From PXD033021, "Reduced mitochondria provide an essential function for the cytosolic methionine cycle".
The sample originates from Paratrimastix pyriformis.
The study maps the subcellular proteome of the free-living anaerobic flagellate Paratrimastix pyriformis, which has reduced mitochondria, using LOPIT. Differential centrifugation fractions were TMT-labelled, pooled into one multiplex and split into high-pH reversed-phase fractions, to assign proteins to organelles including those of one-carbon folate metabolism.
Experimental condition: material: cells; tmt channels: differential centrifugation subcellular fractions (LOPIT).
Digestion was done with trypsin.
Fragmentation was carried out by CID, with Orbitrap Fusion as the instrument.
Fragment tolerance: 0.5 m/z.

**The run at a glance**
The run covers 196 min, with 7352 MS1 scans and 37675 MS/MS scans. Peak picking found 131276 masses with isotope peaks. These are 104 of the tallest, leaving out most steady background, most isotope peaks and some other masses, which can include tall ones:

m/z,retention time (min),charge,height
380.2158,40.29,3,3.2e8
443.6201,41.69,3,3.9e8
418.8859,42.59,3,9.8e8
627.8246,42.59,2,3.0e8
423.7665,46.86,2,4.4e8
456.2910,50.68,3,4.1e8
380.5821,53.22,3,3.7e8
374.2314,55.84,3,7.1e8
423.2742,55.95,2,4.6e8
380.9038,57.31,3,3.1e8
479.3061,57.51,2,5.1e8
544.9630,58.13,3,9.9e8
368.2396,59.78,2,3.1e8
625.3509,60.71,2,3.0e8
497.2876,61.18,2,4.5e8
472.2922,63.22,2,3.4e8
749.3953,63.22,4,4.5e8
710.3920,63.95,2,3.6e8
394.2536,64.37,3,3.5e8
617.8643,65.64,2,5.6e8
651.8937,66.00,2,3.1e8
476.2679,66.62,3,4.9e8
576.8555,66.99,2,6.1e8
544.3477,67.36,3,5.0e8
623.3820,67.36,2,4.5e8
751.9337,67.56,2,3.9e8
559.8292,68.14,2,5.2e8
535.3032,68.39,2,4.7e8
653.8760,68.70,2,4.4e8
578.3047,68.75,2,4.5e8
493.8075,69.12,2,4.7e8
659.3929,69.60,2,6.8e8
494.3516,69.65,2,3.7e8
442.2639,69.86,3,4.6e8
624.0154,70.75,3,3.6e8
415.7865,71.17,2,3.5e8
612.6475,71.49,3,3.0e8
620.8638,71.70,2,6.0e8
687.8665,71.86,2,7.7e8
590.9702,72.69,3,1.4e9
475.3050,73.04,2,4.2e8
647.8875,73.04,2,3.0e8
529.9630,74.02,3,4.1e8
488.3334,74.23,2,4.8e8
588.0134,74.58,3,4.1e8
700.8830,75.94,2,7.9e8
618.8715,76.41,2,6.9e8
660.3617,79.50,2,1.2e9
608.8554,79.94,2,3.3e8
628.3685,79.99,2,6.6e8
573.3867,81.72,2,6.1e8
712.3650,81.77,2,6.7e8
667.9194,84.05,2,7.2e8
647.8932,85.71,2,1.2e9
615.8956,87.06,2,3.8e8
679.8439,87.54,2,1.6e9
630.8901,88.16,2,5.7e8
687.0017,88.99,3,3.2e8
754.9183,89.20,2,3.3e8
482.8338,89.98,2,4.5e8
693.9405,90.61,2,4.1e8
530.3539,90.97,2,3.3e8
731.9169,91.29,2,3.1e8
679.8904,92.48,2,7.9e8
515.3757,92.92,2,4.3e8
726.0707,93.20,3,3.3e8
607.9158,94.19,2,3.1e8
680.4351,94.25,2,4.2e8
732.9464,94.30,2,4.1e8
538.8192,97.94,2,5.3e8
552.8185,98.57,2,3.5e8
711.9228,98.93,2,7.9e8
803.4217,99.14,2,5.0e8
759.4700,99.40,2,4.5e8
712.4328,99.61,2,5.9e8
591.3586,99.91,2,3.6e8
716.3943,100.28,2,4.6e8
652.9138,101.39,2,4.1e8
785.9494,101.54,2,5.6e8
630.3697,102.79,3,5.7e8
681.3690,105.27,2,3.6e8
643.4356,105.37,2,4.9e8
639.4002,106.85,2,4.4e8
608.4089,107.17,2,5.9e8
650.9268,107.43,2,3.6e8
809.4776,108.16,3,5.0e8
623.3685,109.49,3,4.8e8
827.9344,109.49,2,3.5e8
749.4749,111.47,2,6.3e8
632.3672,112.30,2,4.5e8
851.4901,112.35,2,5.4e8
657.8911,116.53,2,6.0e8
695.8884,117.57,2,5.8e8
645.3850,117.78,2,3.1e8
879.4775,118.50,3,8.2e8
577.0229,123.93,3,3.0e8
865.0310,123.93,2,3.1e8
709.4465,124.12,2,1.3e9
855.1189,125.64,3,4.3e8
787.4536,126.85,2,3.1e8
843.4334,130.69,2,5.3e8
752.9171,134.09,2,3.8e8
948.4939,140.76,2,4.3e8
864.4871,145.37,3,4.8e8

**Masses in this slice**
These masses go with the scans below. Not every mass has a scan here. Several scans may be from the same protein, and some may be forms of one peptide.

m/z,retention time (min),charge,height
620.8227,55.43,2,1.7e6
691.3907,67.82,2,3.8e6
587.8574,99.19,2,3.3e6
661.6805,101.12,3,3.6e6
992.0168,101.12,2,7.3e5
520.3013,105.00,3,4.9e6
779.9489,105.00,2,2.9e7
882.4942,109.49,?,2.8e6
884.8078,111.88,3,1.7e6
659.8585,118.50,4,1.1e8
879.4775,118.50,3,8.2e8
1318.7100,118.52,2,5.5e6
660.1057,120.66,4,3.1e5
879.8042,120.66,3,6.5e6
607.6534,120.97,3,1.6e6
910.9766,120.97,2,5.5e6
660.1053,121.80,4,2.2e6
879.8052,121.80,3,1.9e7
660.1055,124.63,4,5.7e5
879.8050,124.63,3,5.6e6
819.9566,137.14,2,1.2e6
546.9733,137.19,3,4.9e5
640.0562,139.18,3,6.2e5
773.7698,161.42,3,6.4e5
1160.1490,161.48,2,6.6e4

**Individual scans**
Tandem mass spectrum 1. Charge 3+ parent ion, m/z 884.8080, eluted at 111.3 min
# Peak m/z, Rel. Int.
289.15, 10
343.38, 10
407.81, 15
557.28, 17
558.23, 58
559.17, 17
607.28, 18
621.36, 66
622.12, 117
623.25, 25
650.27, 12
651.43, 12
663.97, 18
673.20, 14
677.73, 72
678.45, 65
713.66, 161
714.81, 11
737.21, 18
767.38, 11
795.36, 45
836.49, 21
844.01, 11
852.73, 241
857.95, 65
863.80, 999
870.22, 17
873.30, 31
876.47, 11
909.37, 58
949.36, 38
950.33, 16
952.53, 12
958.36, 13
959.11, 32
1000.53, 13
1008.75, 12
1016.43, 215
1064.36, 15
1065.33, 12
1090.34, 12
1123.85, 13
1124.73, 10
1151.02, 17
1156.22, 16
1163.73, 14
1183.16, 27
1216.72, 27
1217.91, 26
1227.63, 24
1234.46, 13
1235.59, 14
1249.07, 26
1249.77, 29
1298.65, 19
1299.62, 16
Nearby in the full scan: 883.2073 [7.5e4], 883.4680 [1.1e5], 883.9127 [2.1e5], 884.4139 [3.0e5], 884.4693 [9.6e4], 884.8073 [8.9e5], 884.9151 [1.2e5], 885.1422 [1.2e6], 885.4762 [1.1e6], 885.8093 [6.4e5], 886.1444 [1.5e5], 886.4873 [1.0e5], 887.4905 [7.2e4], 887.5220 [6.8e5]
Identified fragments: b11++ (852.73), b14++ (1016.43), b9++ (713.66), y5 (622.12), b7++ (621.36), b12++ (909.37), b10++ (795.36), y8 (949.36), y5 isotope (623.25), y10 (1227.63), y7 (836.49), y8 isotope (950.33)
Peptide call: (tmt)-INK(tmt)PTTQIAYDLVDM(ox)GENR (confidence 0.99)

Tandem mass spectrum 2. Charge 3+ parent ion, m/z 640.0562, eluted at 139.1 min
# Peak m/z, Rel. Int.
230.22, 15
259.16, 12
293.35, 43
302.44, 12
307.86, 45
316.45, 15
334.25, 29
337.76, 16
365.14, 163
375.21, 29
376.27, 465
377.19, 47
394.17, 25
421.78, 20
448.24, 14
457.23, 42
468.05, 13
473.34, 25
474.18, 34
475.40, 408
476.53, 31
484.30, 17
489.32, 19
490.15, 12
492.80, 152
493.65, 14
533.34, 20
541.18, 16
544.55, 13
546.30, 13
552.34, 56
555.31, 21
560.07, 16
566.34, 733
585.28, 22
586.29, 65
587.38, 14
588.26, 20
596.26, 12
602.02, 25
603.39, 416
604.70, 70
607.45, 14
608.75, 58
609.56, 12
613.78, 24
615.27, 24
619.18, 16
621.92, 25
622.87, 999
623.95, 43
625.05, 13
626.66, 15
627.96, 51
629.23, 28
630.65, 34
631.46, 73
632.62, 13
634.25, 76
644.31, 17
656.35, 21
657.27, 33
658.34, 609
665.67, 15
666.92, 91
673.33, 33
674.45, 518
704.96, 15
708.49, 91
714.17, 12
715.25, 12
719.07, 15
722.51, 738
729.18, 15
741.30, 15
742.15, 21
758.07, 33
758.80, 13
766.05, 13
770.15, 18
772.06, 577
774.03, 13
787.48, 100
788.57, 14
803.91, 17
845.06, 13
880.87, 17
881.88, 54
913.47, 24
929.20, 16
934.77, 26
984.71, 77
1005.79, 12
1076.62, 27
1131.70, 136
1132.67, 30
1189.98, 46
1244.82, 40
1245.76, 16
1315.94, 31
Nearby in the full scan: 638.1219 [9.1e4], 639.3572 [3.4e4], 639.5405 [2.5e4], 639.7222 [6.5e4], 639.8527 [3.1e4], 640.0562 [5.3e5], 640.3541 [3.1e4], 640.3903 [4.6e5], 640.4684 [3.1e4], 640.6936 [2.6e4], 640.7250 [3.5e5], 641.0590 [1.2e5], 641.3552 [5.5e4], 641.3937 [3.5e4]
Identified fragments: b9++ (622.87), b11++ (722.51), b8++ (566.34), b10++ (658.34), b12++ (772.06), y4 (674.45), y1 (376.27), y3 (603.39), y2 (475.40), b4++ (365.14), b7++ (492.80), b8 (1131.70), y5 (787.48), b7 (984.71), y1 isotope (377.19), b3++ (307.86), b6++ (457.23), b9 (1244.82), y2 isotope (476.53), b8 isotope (1132.67), y8 (1076.62), b6 (913.47), b9 isotope (1245.76), y5 isotope (788.57)
Peptide call: (tmt)-LRDDIAAFIAQVK(tmt) (confidence 0.99)

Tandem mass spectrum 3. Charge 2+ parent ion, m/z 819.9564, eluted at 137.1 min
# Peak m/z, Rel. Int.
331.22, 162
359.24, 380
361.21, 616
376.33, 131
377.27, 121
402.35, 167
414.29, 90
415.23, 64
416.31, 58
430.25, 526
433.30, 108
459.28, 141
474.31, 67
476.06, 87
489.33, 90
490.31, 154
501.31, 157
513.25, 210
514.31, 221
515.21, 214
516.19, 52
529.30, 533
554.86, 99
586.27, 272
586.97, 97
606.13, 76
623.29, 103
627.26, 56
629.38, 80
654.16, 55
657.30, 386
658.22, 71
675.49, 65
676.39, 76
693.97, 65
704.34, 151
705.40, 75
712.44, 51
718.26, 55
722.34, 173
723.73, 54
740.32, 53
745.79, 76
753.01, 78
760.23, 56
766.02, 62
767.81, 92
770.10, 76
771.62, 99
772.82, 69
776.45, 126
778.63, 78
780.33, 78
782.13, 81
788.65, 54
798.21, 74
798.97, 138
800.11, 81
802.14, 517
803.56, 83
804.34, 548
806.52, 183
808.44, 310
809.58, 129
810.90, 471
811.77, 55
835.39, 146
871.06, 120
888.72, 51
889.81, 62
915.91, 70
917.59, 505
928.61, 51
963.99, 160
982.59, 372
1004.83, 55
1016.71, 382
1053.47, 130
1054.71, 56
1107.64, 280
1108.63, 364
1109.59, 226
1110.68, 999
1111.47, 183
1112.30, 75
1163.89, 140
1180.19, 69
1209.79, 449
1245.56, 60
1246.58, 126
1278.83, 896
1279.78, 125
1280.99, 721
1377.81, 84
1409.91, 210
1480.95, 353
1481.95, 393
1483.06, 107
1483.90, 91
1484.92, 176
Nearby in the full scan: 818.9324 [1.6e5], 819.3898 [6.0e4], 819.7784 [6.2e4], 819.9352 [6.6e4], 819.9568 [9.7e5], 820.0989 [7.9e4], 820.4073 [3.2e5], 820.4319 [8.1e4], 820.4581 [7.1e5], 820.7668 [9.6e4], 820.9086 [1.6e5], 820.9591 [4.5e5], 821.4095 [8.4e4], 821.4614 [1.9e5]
Identified fragments: y10 (1110.68), b10 (1278.83), y12 (1280.99), y3 (361.21), b6 (804.34), b3 (529.30), b2 (430.25), b7 (917.59), prec-H2O++ (810.90), y11 (1209.79), b5 (657.30), b8 (1016.71), b1 (359.24), y8 (982.59), b4 (586.27), y6 (722.34), a2 (402.35), a1 (331.22), a3 (501.31), y6-H2O (704.34), y7 (835.39), y4-NH3 (459.28), b9 (1163.89), y9 (1053.47), b10 isotope (1279.78), y5 (623.29), y4 (476.06), b11 (1377.81), a5 (629.38), b5 isotope (658.22)
Peptide call: (tmt)-EAVGAFIVFDVSR (confidence 0.99)

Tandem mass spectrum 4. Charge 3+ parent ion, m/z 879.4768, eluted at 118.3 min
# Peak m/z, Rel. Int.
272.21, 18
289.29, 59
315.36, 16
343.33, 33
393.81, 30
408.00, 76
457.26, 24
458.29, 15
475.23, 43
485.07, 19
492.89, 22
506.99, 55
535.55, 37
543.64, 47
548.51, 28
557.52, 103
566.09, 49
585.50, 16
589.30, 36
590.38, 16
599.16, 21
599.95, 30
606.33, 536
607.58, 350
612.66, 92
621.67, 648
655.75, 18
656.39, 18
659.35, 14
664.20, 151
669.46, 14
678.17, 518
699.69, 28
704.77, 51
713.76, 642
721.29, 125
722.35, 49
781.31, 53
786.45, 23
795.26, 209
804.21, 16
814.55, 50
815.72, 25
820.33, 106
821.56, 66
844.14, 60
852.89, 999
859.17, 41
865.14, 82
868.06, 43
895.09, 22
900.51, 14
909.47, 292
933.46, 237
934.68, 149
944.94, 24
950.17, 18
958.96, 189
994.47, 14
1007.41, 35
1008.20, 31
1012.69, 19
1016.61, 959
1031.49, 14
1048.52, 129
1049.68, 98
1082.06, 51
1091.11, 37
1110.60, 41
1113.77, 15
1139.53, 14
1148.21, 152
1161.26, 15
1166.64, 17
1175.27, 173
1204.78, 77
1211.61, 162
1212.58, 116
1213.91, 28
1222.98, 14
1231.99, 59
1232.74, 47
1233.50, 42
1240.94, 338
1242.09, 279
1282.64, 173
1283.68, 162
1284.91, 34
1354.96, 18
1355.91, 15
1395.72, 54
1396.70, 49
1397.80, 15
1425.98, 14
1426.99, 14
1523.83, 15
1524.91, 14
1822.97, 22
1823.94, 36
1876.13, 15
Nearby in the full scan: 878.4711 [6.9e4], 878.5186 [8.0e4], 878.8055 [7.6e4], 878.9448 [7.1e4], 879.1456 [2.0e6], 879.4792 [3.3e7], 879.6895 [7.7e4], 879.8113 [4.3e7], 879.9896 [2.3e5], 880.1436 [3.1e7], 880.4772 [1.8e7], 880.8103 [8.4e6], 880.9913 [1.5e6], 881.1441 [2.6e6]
Relative to scan 1, this peptide measures about 15.99 Da lighter. Recurring here: that scan's b7++, b9++, b10++, b11++ and b12++. Shifted by that mass: scan 1's y5 to 606.33, y7 to 820.33, y8 to 933.46, y10 to 1211.61.
Identified fragments: b11++ (852.89), b7++ (621.67), b9++ (713.76), y5 (606.33), b8++ (678.17), b12++ (909.47), y8 (933.46), b10++ (795.26), b13++ (958.96), y11 (1282.64), y10 (1211.61), y11 isotope (1283.68), y9 (1048.52), y6 (721.29), y10 isotope (1212.58), y7 (820.33), b6++ (557.52), y9 isotope (1049.68), b7-H2O++ (612.66), b3++ (408.00), b18++ (1231.99), y2 (289.29), b5++ (506.99), y12 (1395.72), b3 (814.55), y12 isotope (1396.70), y6 isotope (722.35), y4 (475.23), y5-NH3 (589.30), b1 (343.33), a7 (1213.91), b3 isotope (815.72), y16 (1822.97), b5 (1012.69), y5-NH3 isotope (590.38), b6 (1113.77), y13 (1523.83), b9 (1425.98), y13 isotope (1524.91), b9 isotope (1426.99)
Peptide call: (tmt)-INK(tmt)PTTQIAYDLVDMGENR (confidence 0.99)

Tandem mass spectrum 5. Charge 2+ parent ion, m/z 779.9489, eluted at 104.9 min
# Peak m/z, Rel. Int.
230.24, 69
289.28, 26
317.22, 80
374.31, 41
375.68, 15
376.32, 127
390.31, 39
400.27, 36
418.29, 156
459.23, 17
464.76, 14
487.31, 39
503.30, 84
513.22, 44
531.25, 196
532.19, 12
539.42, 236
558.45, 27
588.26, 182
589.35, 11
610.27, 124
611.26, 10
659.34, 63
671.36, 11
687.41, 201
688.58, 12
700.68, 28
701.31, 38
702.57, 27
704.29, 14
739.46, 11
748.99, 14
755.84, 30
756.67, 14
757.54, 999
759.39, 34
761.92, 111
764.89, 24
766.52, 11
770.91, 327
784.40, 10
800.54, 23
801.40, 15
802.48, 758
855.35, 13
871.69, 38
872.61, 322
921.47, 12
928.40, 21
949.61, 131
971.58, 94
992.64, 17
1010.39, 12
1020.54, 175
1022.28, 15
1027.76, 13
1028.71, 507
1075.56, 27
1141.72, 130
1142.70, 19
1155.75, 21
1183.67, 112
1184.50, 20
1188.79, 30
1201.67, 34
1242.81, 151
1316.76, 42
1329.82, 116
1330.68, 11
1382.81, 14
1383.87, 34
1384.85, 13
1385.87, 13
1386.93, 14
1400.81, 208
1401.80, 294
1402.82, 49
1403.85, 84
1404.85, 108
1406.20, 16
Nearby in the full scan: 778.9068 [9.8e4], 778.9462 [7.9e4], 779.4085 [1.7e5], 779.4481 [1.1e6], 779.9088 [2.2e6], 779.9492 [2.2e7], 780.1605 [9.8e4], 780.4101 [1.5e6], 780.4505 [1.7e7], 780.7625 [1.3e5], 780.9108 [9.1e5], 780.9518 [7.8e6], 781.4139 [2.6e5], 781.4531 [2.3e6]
Identified fragments: y4 (757.54), b6 (802.48), y7 (1028.71), prec-H2O++ (770.91), y5 (872.61), y2 (539.42), b5 (687.41), b3 (531.25), b4 (588.26), b8 (1020.54), b2 (418.29), y9 (1242.81), b7 (949.61), y8 (1141.72), y1 (376.32), y3 (610.27), b9 (1183.67), y6 (971.58), a3 (503.30), b1 (317.22), b3-H2O (513.22), a2 (390.31), b2-H2O (400.27), a1 (289.28), a9 (1155.75), b9 isotope (1184.50), y8 isotope (1142.70), b3 isotope (532.19), b5 isotope (688.58), b4 isotope (589.35), y3 isotope (611.26)
Peptide call: (tmt)-STIGVDFAYK(tmt) (confidence 0.99)

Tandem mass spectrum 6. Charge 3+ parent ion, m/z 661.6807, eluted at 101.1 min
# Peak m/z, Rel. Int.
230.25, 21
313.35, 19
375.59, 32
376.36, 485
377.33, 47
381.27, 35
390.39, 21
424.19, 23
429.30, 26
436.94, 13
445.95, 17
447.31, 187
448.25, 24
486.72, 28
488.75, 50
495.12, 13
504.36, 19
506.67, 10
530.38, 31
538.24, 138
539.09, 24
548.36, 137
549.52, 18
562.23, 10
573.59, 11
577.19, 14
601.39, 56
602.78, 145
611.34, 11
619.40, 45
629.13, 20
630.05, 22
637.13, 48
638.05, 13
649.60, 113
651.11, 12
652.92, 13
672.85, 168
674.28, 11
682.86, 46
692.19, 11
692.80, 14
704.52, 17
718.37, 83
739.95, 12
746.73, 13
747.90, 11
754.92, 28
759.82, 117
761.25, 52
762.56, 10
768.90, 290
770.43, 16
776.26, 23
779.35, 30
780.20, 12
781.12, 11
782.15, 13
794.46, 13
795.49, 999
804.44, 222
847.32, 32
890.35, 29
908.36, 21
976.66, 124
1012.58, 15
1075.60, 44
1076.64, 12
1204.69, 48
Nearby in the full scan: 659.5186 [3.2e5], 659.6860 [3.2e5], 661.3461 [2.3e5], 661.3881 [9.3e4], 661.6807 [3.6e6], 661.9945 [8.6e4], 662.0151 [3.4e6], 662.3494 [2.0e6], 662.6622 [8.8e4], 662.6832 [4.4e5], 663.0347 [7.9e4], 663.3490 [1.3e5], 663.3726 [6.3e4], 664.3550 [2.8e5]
Identified fragments: b13-H2O++ (795.49), y1 (376.36), b12++ (768.90), b13++ (804.44), y2 (447.31), b9++ (602.78), b8++ (538.24), y3 (548.36), b7 (976.66), b12-H2O++ (759.82), b11++ (718.37), b7++ (488.75), b9 (1204.69), y1 isotope (377.33), b10++ (682.86), y4 (619.40), b8 (1075.60), b6 (847.32), y3-H2O (530.38), y5 (779.35), y2-H2O (429.30), y2 isotope (448.25), y5++ (390.39), y6 (908.36), y3 isotope (549.52), y5 isotope (780.20), b8 isotope (1076.64)
Peptide call: (tmt)-GQVDFAEVEC(cam)ATAK(tmt) (confidence 0.99)

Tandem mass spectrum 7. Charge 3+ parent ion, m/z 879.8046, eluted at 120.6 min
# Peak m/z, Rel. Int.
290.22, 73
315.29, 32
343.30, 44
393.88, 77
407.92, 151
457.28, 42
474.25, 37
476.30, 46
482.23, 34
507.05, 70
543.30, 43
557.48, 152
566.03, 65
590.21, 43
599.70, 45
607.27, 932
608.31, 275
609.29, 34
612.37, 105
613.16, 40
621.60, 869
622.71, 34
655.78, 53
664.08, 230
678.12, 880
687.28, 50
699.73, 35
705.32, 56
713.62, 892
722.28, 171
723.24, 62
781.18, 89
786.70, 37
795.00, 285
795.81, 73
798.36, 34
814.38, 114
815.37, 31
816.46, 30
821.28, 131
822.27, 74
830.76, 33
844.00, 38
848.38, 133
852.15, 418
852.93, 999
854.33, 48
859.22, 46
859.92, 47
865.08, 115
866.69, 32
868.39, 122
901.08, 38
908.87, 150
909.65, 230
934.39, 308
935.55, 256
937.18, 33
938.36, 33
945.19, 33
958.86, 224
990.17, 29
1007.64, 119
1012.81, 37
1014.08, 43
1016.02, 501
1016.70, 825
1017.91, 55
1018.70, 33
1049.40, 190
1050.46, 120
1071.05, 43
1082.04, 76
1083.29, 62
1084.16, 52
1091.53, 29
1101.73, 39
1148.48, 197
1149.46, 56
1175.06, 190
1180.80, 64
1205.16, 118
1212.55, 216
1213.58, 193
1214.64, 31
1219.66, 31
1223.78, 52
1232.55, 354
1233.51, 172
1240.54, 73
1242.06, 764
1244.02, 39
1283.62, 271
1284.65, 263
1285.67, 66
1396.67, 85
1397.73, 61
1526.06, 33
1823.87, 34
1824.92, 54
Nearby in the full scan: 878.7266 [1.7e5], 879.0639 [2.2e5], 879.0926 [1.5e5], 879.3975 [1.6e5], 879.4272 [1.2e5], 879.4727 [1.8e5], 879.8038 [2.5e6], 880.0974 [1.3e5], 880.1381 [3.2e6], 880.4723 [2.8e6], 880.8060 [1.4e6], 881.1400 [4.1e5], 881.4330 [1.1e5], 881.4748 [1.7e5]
Relative to scan 4, this peptide measures about 0.98 Da heavier. The peaks in common include that scan's b5++, b6++, b7++, b8++, b9++, b10++, b11++ and b13++.
Identified fragments: b11++ (852.93), y5 (607.27), b9++ (713.62), b8++ (678.12), b7++ (621.60), b14++ (1016.02), b18++ (1232.55), y8 (934.39), b10++ (795.00), y5 isotope (608.31), y11 (1283.62), y11 isotope (1284.65), b13++ (958.86), y10 (1212.55), y18++ (1148.48), y10 isotope (1213.58), y9 (1049.40), b17++ (1175.06), y6 (722.28), b6++ (557.48), b3++ (407.92), b12++ (908.87), y7 (821.28), y9 isotope (1050.46), b7-H2O++ (612.37), y12 (1396.67), y7 isotope (822.27), y2 (290.22), b5++ (507.05), y6 isotope (723.24), y12 isotope (1397.73), y6-NH3 (705.32), y4 (476.30), b1 (343.30), y5-NH3 (590.21), b2 (457.28), b5 (1012.81), y16 (1823.87), a1 (315.29)
Peptide call: (tmt)-INK(tmt)PTTQIAYDLVDMGEN(deam)R (confidence 0.95)

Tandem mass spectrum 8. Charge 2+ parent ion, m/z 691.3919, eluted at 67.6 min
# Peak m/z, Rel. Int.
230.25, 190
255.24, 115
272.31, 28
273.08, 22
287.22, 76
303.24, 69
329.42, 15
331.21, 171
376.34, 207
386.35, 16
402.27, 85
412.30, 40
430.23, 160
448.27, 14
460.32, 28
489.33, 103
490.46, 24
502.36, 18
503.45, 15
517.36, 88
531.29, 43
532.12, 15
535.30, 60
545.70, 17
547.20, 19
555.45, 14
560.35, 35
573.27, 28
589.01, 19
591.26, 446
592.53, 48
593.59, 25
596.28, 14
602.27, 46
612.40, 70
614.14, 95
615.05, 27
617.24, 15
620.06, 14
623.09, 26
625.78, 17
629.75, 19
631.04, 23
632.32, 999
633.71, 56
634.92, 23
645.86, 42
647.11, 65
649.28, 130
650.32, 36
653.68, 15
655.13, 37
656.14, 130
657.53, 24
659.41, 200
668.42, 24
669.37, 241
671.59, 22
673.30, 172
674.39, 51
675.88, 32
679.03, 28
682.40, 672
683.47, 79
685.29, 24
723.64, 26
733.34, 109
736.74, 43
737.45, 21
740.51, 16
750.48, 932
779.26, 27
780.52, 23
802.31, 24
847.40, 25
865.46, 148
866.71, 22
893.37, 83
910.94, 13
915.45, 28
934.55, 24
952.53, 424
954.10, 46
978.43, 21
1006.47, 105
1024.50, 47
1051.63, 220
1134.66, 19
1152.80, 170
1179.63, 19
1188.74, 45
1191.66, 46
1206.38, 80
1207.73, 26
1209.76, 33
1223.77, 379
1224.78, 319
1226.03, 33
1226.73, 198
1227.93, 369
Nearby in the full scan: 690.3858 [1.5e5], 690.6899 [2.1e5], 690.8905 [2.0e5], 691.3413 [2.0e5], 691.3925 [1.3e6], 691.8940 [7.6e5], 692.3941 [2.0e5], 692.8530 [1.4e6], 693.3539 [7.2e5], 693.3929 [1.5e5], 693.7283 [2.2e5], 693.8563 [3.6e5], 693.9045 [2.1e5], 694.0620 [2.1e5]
Identified fragments: b4 (632.32), y4 (750.48), prec-H2O++ (682.40), y6 (952.53), y7 (1051.63), y1 (376.34), b1 (331.21), b2 (430.23), y5 (865.46), y3 (649.28), b5 (733.34), b7 (1006.47), y2 or a3 (489.33), b3 (517.36), a2 (402.27), b6 (893.37), a1 (303.24), b2-H2O (412.30), y3 isotope (650.32), y5-H2O (847.40), y6-H2O (934.55)
Peptide call: (tmt)-TVSDTC(cam)LK(tmt) (confidence 0.99)

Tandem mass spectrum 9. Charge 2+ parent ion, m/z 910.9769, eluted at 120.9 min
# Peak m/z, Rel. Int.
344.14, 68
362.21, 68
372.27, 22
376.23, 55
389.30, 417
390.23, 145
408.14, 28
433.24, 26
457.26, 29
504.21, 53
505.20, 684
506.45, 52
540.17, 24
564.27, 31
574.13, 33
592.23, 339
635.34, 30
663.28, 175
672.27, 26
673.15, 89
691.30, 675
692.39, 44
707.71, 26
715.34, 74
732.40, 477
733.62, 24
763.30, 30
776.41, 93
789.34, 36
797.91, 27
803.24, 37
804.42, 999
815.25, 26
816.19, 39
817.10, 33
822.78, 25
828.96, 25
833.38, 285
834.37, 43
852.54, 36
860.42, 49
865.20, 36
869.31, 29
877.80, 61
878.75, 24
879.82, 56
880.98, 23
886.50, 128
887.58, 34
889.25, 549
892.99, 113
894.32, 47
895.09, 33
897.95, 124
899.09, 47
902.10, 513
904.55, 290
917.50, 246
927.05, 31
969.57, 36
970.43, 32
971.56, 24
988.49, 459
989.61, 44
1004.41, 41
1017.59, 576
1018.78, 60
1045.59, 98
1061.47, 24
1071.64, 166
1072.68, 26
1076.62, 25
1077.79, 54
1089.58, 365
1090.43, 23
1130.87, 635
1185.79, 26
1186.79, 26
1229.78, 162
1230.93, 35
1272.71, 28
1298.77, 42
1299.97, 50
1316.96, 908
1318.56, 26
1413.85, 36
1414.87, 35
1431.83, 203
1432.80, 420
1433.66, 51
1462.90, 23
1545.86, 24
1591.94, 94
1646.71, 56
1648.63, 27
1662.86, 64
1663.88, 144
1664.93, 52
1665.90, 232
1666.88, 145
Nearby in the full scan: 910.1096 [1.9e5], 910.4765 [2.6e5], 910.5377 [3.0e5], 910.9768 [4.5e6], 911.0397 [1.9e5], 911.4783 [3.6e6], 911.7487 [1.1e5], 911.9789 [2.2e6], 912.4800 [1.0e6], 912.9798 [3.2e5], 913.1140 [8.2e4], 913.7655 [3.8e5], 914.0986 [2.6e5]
Identified fragments: b5 (804.42), y12 (1316.96), b2 (505.20), b4 (691.30), y10 (1130.87), y9 (1017.59), prec-H2O++ (902.10), y6 (732.40), b7 (988.49), b11 (1432.80), y3 (389.30), b8 (1089.58), b3 (592.23), y8 (904.55), y7 (833.38), b6 (917.50), y13 (1431.83), a4 (663.28), b8-H2O (1071.64), y11 (1229.78), y8-H2O (886.50), a5 (776.41), b4-H2O (673.15), y6-NH3 (715.34), a1 (362.21), y9 isotope (1018.78), y4 (504.21), b11 isotope (1433.66), b7 isotope (989.61), b4 isotope (692.39), y7 isotope (834.37), y12-H2O (1298.77), y13-H2O (1413.85), y13-H2O isotope (1414.87), y11 isotope (1230.93), a3 (564.27), y5 (635.34), b8-H2O isotope (1072.68), b12 (1545.86), b8 isotope (1090.43), y3-NH3 (372.27)
Peptide call: (tmt)-C(cam)DSVIIATPMDLTR (confidence 0.99)

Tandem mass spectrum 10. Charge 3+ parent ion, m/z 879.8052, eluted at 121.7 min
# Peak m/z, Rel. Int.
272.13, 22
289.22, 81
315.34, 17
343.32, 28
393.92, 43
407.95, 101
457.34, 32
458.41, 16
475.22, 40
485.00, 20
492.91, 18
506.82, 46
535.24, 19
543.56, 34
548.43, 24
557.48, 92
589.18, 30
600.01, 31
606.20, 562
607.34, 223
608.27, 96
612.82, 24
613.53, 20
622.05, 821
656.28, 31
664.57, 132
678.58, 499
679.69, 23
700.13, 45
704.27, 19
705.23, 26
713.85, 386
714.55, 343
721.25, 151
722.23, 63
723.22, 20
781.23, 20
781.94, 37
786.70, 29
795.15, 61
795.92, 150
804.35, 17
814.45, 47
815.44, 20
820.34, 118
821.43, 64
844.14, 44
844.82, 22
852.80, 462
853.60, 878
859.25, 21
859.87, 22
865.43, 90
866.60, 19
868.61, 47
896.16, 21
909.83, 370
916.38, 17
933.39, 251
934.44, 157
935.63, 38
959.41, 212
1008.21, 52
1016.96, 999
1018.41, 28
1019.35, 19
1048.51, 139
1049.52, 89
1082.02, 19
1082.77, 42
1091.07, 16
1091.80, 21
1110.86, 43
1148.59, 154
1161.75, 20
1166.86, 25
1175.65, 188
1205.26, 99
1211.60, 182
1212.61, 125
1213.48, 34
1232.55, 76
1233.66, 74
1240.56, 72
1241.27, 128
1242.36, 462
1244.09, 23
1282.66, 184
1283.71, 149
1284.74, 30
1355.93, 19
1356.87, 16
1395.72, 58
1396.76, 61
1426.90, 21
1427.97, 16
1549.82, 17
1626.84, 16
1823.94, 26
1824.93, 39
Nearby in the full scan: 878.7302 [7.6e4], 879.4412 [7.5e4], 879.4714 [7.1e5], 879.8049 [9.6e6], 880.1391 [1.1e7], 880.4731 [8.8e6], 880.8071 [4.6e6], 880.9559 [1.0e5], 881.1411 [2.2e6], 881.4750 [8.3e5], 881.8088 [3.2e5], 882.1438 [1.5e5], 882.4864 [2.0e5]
The same precursor as scan 7. A modification may sit on another residue here, which would move the fragments between the two sites. Recurring here: scan 7's b3++, b5++, b6++, b7++, b8++, b9++, b11++ and y16.
Identified fragments: b14++ (1016.96), b7++ (622.05), y5 (606.20), b8++ (678.58), b11++ (852.80), b9++ (713.85), b12++ (909.83), y8 (933.39), y5 isotope (607.34), b13++ (959.41), y11 (1282.66), y10 (1211.60), y8 isotope (934.44), y6 (721.25), b10++ (795.92), y11 isotope (1283.71), y9 (1048.51), y10 isotope (1212.61), y7 (820.34), b3++ (407.95), b6++ (557.48), y9 isotope (1049.52), y2 (289.22), y7 isotope (821.43), y6 isotope (722.23), y12 isotope (1396.76), y12 (1395.72), b3 (814.45), b5++ (506.82), b16++ (1110.86), y4 (475.22), b2 (457.34), y5-NH3 (589.18), b1 (343.32), y16 (1823.94), y2-NH3 (272.13), b9 (1426.90), b3 isotope (815.44), b9 isotope (1427.97)
Peptide call: (tmt)-INK(tmt)PTTQ(deam)IAYDLVDMGENR (confidence 0.98)

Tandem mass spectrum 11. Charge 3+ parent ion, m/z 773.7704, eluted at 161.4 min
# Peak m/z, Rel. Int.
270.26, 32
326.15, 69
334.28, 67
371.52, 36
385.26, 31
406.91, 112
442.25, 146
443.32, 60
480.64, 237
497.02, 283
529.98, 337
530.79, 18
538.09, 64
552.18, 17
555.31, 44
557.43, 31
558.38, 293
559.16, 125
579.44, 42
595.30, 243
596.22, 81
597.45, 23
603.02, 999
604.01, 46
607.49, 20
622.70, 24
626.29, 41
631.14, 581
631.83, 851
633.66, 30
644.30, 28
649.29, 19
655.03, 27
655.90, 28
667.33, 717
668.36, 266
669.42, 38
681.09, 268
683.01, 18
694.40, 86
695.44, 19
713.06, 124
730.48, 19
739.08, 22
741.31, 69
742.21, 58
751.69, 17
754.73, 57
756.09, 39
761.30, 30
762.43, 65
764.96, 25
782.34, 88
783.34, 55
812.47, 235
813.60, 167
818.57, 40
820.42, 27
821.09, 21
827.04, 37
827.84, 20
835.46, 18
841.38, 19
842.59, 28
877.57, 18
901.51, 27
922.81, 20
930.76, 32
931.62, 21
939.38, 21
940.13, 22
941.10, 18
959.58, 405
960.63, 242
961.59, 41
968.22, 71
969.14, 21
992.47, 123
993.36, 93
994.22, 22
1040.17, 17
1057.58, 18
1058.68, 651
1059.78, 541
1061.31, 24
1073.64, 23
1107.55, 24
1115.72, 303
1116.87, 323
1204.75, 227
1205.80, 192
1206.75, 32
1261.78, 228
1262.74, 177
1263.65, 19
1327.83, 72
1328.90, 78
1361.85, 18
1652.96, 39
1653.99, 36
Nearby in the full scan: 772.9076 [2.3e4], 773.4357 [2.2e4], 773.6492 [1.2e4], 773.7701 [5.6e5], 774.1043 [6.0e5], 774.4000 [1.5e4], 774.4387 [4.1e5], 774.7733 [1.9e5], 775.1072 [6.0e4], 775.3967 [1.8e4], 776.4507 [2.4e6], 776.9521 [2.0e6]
Identified fragments: y11++ (603.02), y6 (667.33), b8 (1058.68), y12++ (631.14), b8 isotope (1059.78), b7 (959.58), b8++ (529.98), b9 (1115.72), b9++ (558.38), y9++ (497.02), y13++ (681.09), y6 isotope (668.36), b7 isotope (960.63), b7++ (480.64), b6 (812.47), y12 (1261.78), y11 (1204.75), y11 isotope (1205.80), y12 isotope (1262.74), y4 or b2 (442.25), b12++ (713.06), y9 (992.47), b6++ (406.91), y9 isotope (993.36), y7 (782.34), b11 (1327.83), b17++ (968.22), b5 (741.31), y6++ (334.28), y7 isotope (783.34), b3 (555.31), b4 (626.29), b14 (1652.96), b14++ (827.04), b14 isotope (1653.99), y2-H2O (270.26), y3 (385.26), y10 (1107.55)
Peptide call: (tmt)-LVLADAFVGPDPLDPQGPLR (confidence 0.99)

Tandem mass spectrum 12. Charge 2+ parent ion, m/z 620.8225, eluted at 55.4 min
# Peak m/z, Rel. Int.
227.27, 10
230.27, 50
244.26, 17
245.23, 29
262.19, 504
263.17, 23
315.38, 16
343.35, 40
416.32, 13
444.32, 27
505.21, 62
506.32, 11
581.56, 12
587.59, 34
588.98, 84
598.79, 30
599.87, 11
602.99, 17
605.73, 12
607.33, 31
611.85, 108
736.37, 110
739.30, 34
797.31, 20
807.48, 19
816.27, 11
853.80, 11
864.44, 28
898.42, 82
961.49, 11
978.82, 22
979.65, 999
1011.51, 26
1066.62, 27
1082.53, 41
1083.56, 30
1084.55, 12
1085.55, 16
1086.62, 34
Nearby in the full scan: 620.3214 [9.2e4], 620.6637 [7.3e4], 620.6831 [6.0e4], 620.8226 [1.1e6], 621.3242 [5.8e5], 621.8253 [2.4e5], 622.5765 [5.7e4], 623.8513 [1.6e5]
Identified fragments: b6 (979.65), y2 (262.19), b4 (736.37), prec-H2O++ (611.85), y7 (898.42), y4 (505.21), b1 (343.35), b3 (607.33), y2-NH3 (245.23), b5 (864.44), b7 (1066.62), b2 (444.32), y6 (797.31), y4 isotope (506.32)
Peptide call: (tmt)-LTYEQDSR (confidence 0.99)

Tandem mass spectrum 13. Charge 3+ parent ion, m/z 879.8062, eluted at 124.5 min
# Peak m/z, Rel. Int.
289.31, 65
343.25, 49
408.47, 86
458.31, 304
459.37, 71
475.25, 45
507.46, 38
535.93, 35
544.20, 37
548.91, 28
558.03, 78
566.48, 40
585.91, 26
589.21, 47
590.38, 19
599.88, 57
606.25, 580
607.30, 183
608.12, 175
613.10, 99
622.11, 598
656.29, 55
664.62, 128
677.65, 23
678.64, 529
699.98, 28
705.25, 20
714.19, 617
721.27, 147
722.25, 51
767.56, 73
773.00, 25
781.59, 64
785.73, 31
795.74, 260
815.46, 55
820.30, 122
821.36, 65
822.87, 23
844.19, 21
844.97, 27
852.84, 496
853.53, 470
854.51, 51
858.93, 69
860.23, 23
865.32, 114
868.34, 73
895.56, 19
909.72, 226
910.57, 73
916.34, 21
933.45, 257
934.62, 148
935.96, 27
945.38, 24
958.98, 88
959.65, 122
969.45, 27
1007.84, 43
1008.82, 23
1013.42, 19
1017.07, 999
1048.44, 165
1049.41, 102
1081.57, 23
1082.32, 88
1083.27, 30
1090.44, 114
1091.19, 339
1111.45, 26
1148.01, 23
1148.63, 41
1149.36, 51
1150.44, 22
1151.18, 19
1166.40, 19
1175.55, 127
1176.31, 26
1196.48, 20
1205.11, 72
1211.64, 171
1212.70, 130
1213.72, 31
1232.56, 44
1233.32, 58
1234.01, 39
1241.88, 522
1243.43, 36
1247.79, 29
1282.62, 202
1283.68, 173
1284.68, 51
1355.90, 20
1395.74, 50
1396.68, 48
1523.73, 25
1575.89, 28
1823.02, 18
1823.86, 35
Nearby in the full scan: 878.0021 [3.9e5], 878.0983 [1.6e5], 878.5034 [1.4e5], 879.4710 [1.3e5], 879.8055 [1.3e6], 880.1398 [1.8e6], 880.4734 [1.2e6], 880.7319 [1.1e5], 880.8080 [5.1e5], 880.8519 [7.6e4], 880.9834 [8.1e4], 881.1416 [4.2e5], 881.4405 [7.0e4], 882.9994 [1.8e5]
Same precursor as scan 10, but 3 min later. A modification may sit on another residue here, which would move the fragments between the two sites. Recurring here: that scan's y5, y6, y7, y8, y9, y10, y11 and y12.
Identified fragments: b14++ (1017.07), b9++ (714.19), b7++ (622.11), y5 (606.25), b8++ (678.64), b11++ (852.84), b2 (458.31), b10++ (795.74), y8 (933.45), b12++ (909.72), y11 (1282.62), y5 isotope (607.30), y11 isotope (1283.68), y10 (1211.64), y9 (1048.44), y8 isotope (934.62), y6 (721.27), y10 isotope (1212.70), b17++ (1175.55), y7 (820.30), y17++ (1090.44), y9 isotope (1049.41), b7-H2O++ (613.10), b13++ (958.98), b15++ (1082.32), b3++ (408.47), b6++ (558.03), b2 isotope (459.37), y7 isotope (821.36), b3 (815.46), y6 isotope (722.25), y12 (1395.74), b1 (343.25), y12 isotope (1396.68), y5-NH3 (589.21), y4 (475.25), b5++ (507.46), y13 (1523.73), y18++ (1148.01), b8 (1355.90), y5-NH3 isotope (590.38)
Peptide call: (tmt)-IN(deam)K(tmt)PTTQIAYDLVDMGENR (confidence 0.99)

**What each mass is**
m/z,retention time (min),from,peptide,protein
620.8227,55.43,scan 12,(tmt)-LTYEQDSR,ATP-binding cassette sub-family D member 3 (A0ABQ8UTL4)
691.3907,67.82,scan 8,(tmt)-TVSDTC(cam)LK(tmt),ATP-binding cassette sub-family D member 3 (A0ABQ8UTL4)
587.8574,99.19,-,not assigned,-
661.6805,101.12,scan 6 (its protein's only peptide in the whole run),(tmt)-GQVDFAEVEC(cam)ATAK(tmt),Thioredoxin domain-containing protein (A0ABQ8UM47) (rests on one peptide)
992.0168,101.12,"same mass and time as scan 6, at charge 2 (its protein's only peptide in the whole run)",(tmt)-GQVDFAEVEC(cam)ATAK(tmt),Thioredoxin domain-containing protein (A0ABQ8UM47) (rests on one peptide)
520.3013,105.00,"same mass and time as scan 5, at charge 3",(tmt)-STIGVDFAYK(tmt),Ras-related protein Rab (A0ABQ8UNR5)
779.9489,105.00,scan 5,(tmt)-STIGVDFAYK(tmt),Ras-related protein Rab (A0ABQ8UNR5)
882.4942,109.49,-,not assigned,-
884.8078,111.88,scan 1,(tmt)-INK(tmt)PTTQIAYDLVDM(ox)GENR,Cobalamin synthesis protein P47K (A0ABQ8UME8)
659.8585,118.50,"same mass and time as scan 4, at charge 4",(tmt)-INK(tmt)PTTQIAYDLVDMGENR,Cobalamin synthesis protein P47K (A0ABQ8UME8)
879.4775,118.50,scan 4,(tmt)-INK(tmt)PTTQIAYDLVDMGENR,Cobalamin synthesis protein P47K (A0ABQ8UME8)
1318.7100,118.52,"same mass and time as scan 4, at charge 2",(tmt)-INK(tmt)PTTQIAYDLVDMGENR,Cobalamin synthesis protein P47K (A0ABQ8UME8)
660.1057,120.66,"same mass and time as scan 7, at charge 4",(tmt)-INK(tmt)PTTQIAYDLVDMGEN(deam)R,Cobalamin synthesis protein P47K (A0ABQ8UME8)
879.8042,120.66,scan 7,(tmt)-INK(tmt)PTTQIAYDLVDMGEN(deam)R,Cobalamin synthesis protein P47K (A0ABQ8UME8)
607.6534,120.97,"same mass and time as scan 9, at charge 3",(tmt)-C(cam)DSVIIATPMDLTR,Cobalamin synthesis protein P47K (A0ABQ8UME8)
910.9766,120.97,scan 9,(tmt)-C(cam)DSVIIATPMDLTR,Cobalamin synthesis protein P47K (A0ABQ8UME8)
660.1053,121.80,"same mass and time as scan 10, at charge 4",(tmt)-INK(tmt)PTTQ(deam)IAYDLVDMGENR,Cobalamin synthesis protein P47K (A0ABQ8UME8)
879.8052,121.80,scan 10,(tmt)-INK(tmt)PTTQ(deam)IAYDLVDMGENR,Cobalamin synthesis protein P47K (A0ABQ8UME8)
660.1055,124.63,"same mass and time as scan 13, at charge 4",(tmt)-IN(deam)K(tmt)PTTQIAYDLVDMGENR,Cobalamin synthesis protein P47K (A0ABQ8UME8)
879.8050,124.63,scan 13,(tmt)-IN(deam)K(tmt)PTTQIAYDLVDMGENR,Cobalamin synthesis protein P47K (A0ABQ8UME8)
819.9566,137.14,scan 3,(tmt)-EAVGAFIVFDVSR,Ras-related protein Rab (A0ABQ8UNR5)
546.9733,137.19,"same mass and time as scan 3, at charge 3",(tmt)-EAVGAFIVFDVSR,Ras-related protein Rab (A0ABQ8UNR5)
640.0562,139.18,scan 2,(tmt)-LRDDIAAFIAQVK(tmt),Cobalamin synthesis protein P47K (A0ABQ8UME8)
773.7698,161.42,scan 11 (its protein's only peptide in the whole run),(tmt)-LVLADAFVGPDPLDPQGPLR,Cap-specific mRNA (nucleoside-2'-O-)-methyltransferase 2 (A0ABQ8UHI6) (rests on one peptide)
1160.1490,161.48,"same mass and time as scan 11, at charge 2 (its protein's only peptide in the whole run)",(tmt)-LVLADAFVGPDPLDPQGPLR,Cap-specific mRNA (nucleoside-2'-O-)-methyltransferase 2 (A0ABQ8UHI6) (rests on one peptide)

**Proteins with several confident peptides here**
- Scans 1, 2, 4, 7, 9, 10 and 13: 3 peptides of Cobalamin synthesis protein P47K (PAPYR_6463, A0ABQ8UME8). These scans cover residues 954-967 and 971-1002 of its 1007 residues.
- Scans 3 and 5: 2 peptides of Ras-related protein Rab (PAPYR_3083, A0ABQ8UNR5). These scans cover residues 47-56 and 89-101 of its 224 residues.
- Scans 8 and 12: 2 peptides of ATP-binding cassette sub-family D member 3 (PAPYR_2517, A0ABQ8UTL4). These scans cover residues 253-260 and 564-571 of its 1030 residues.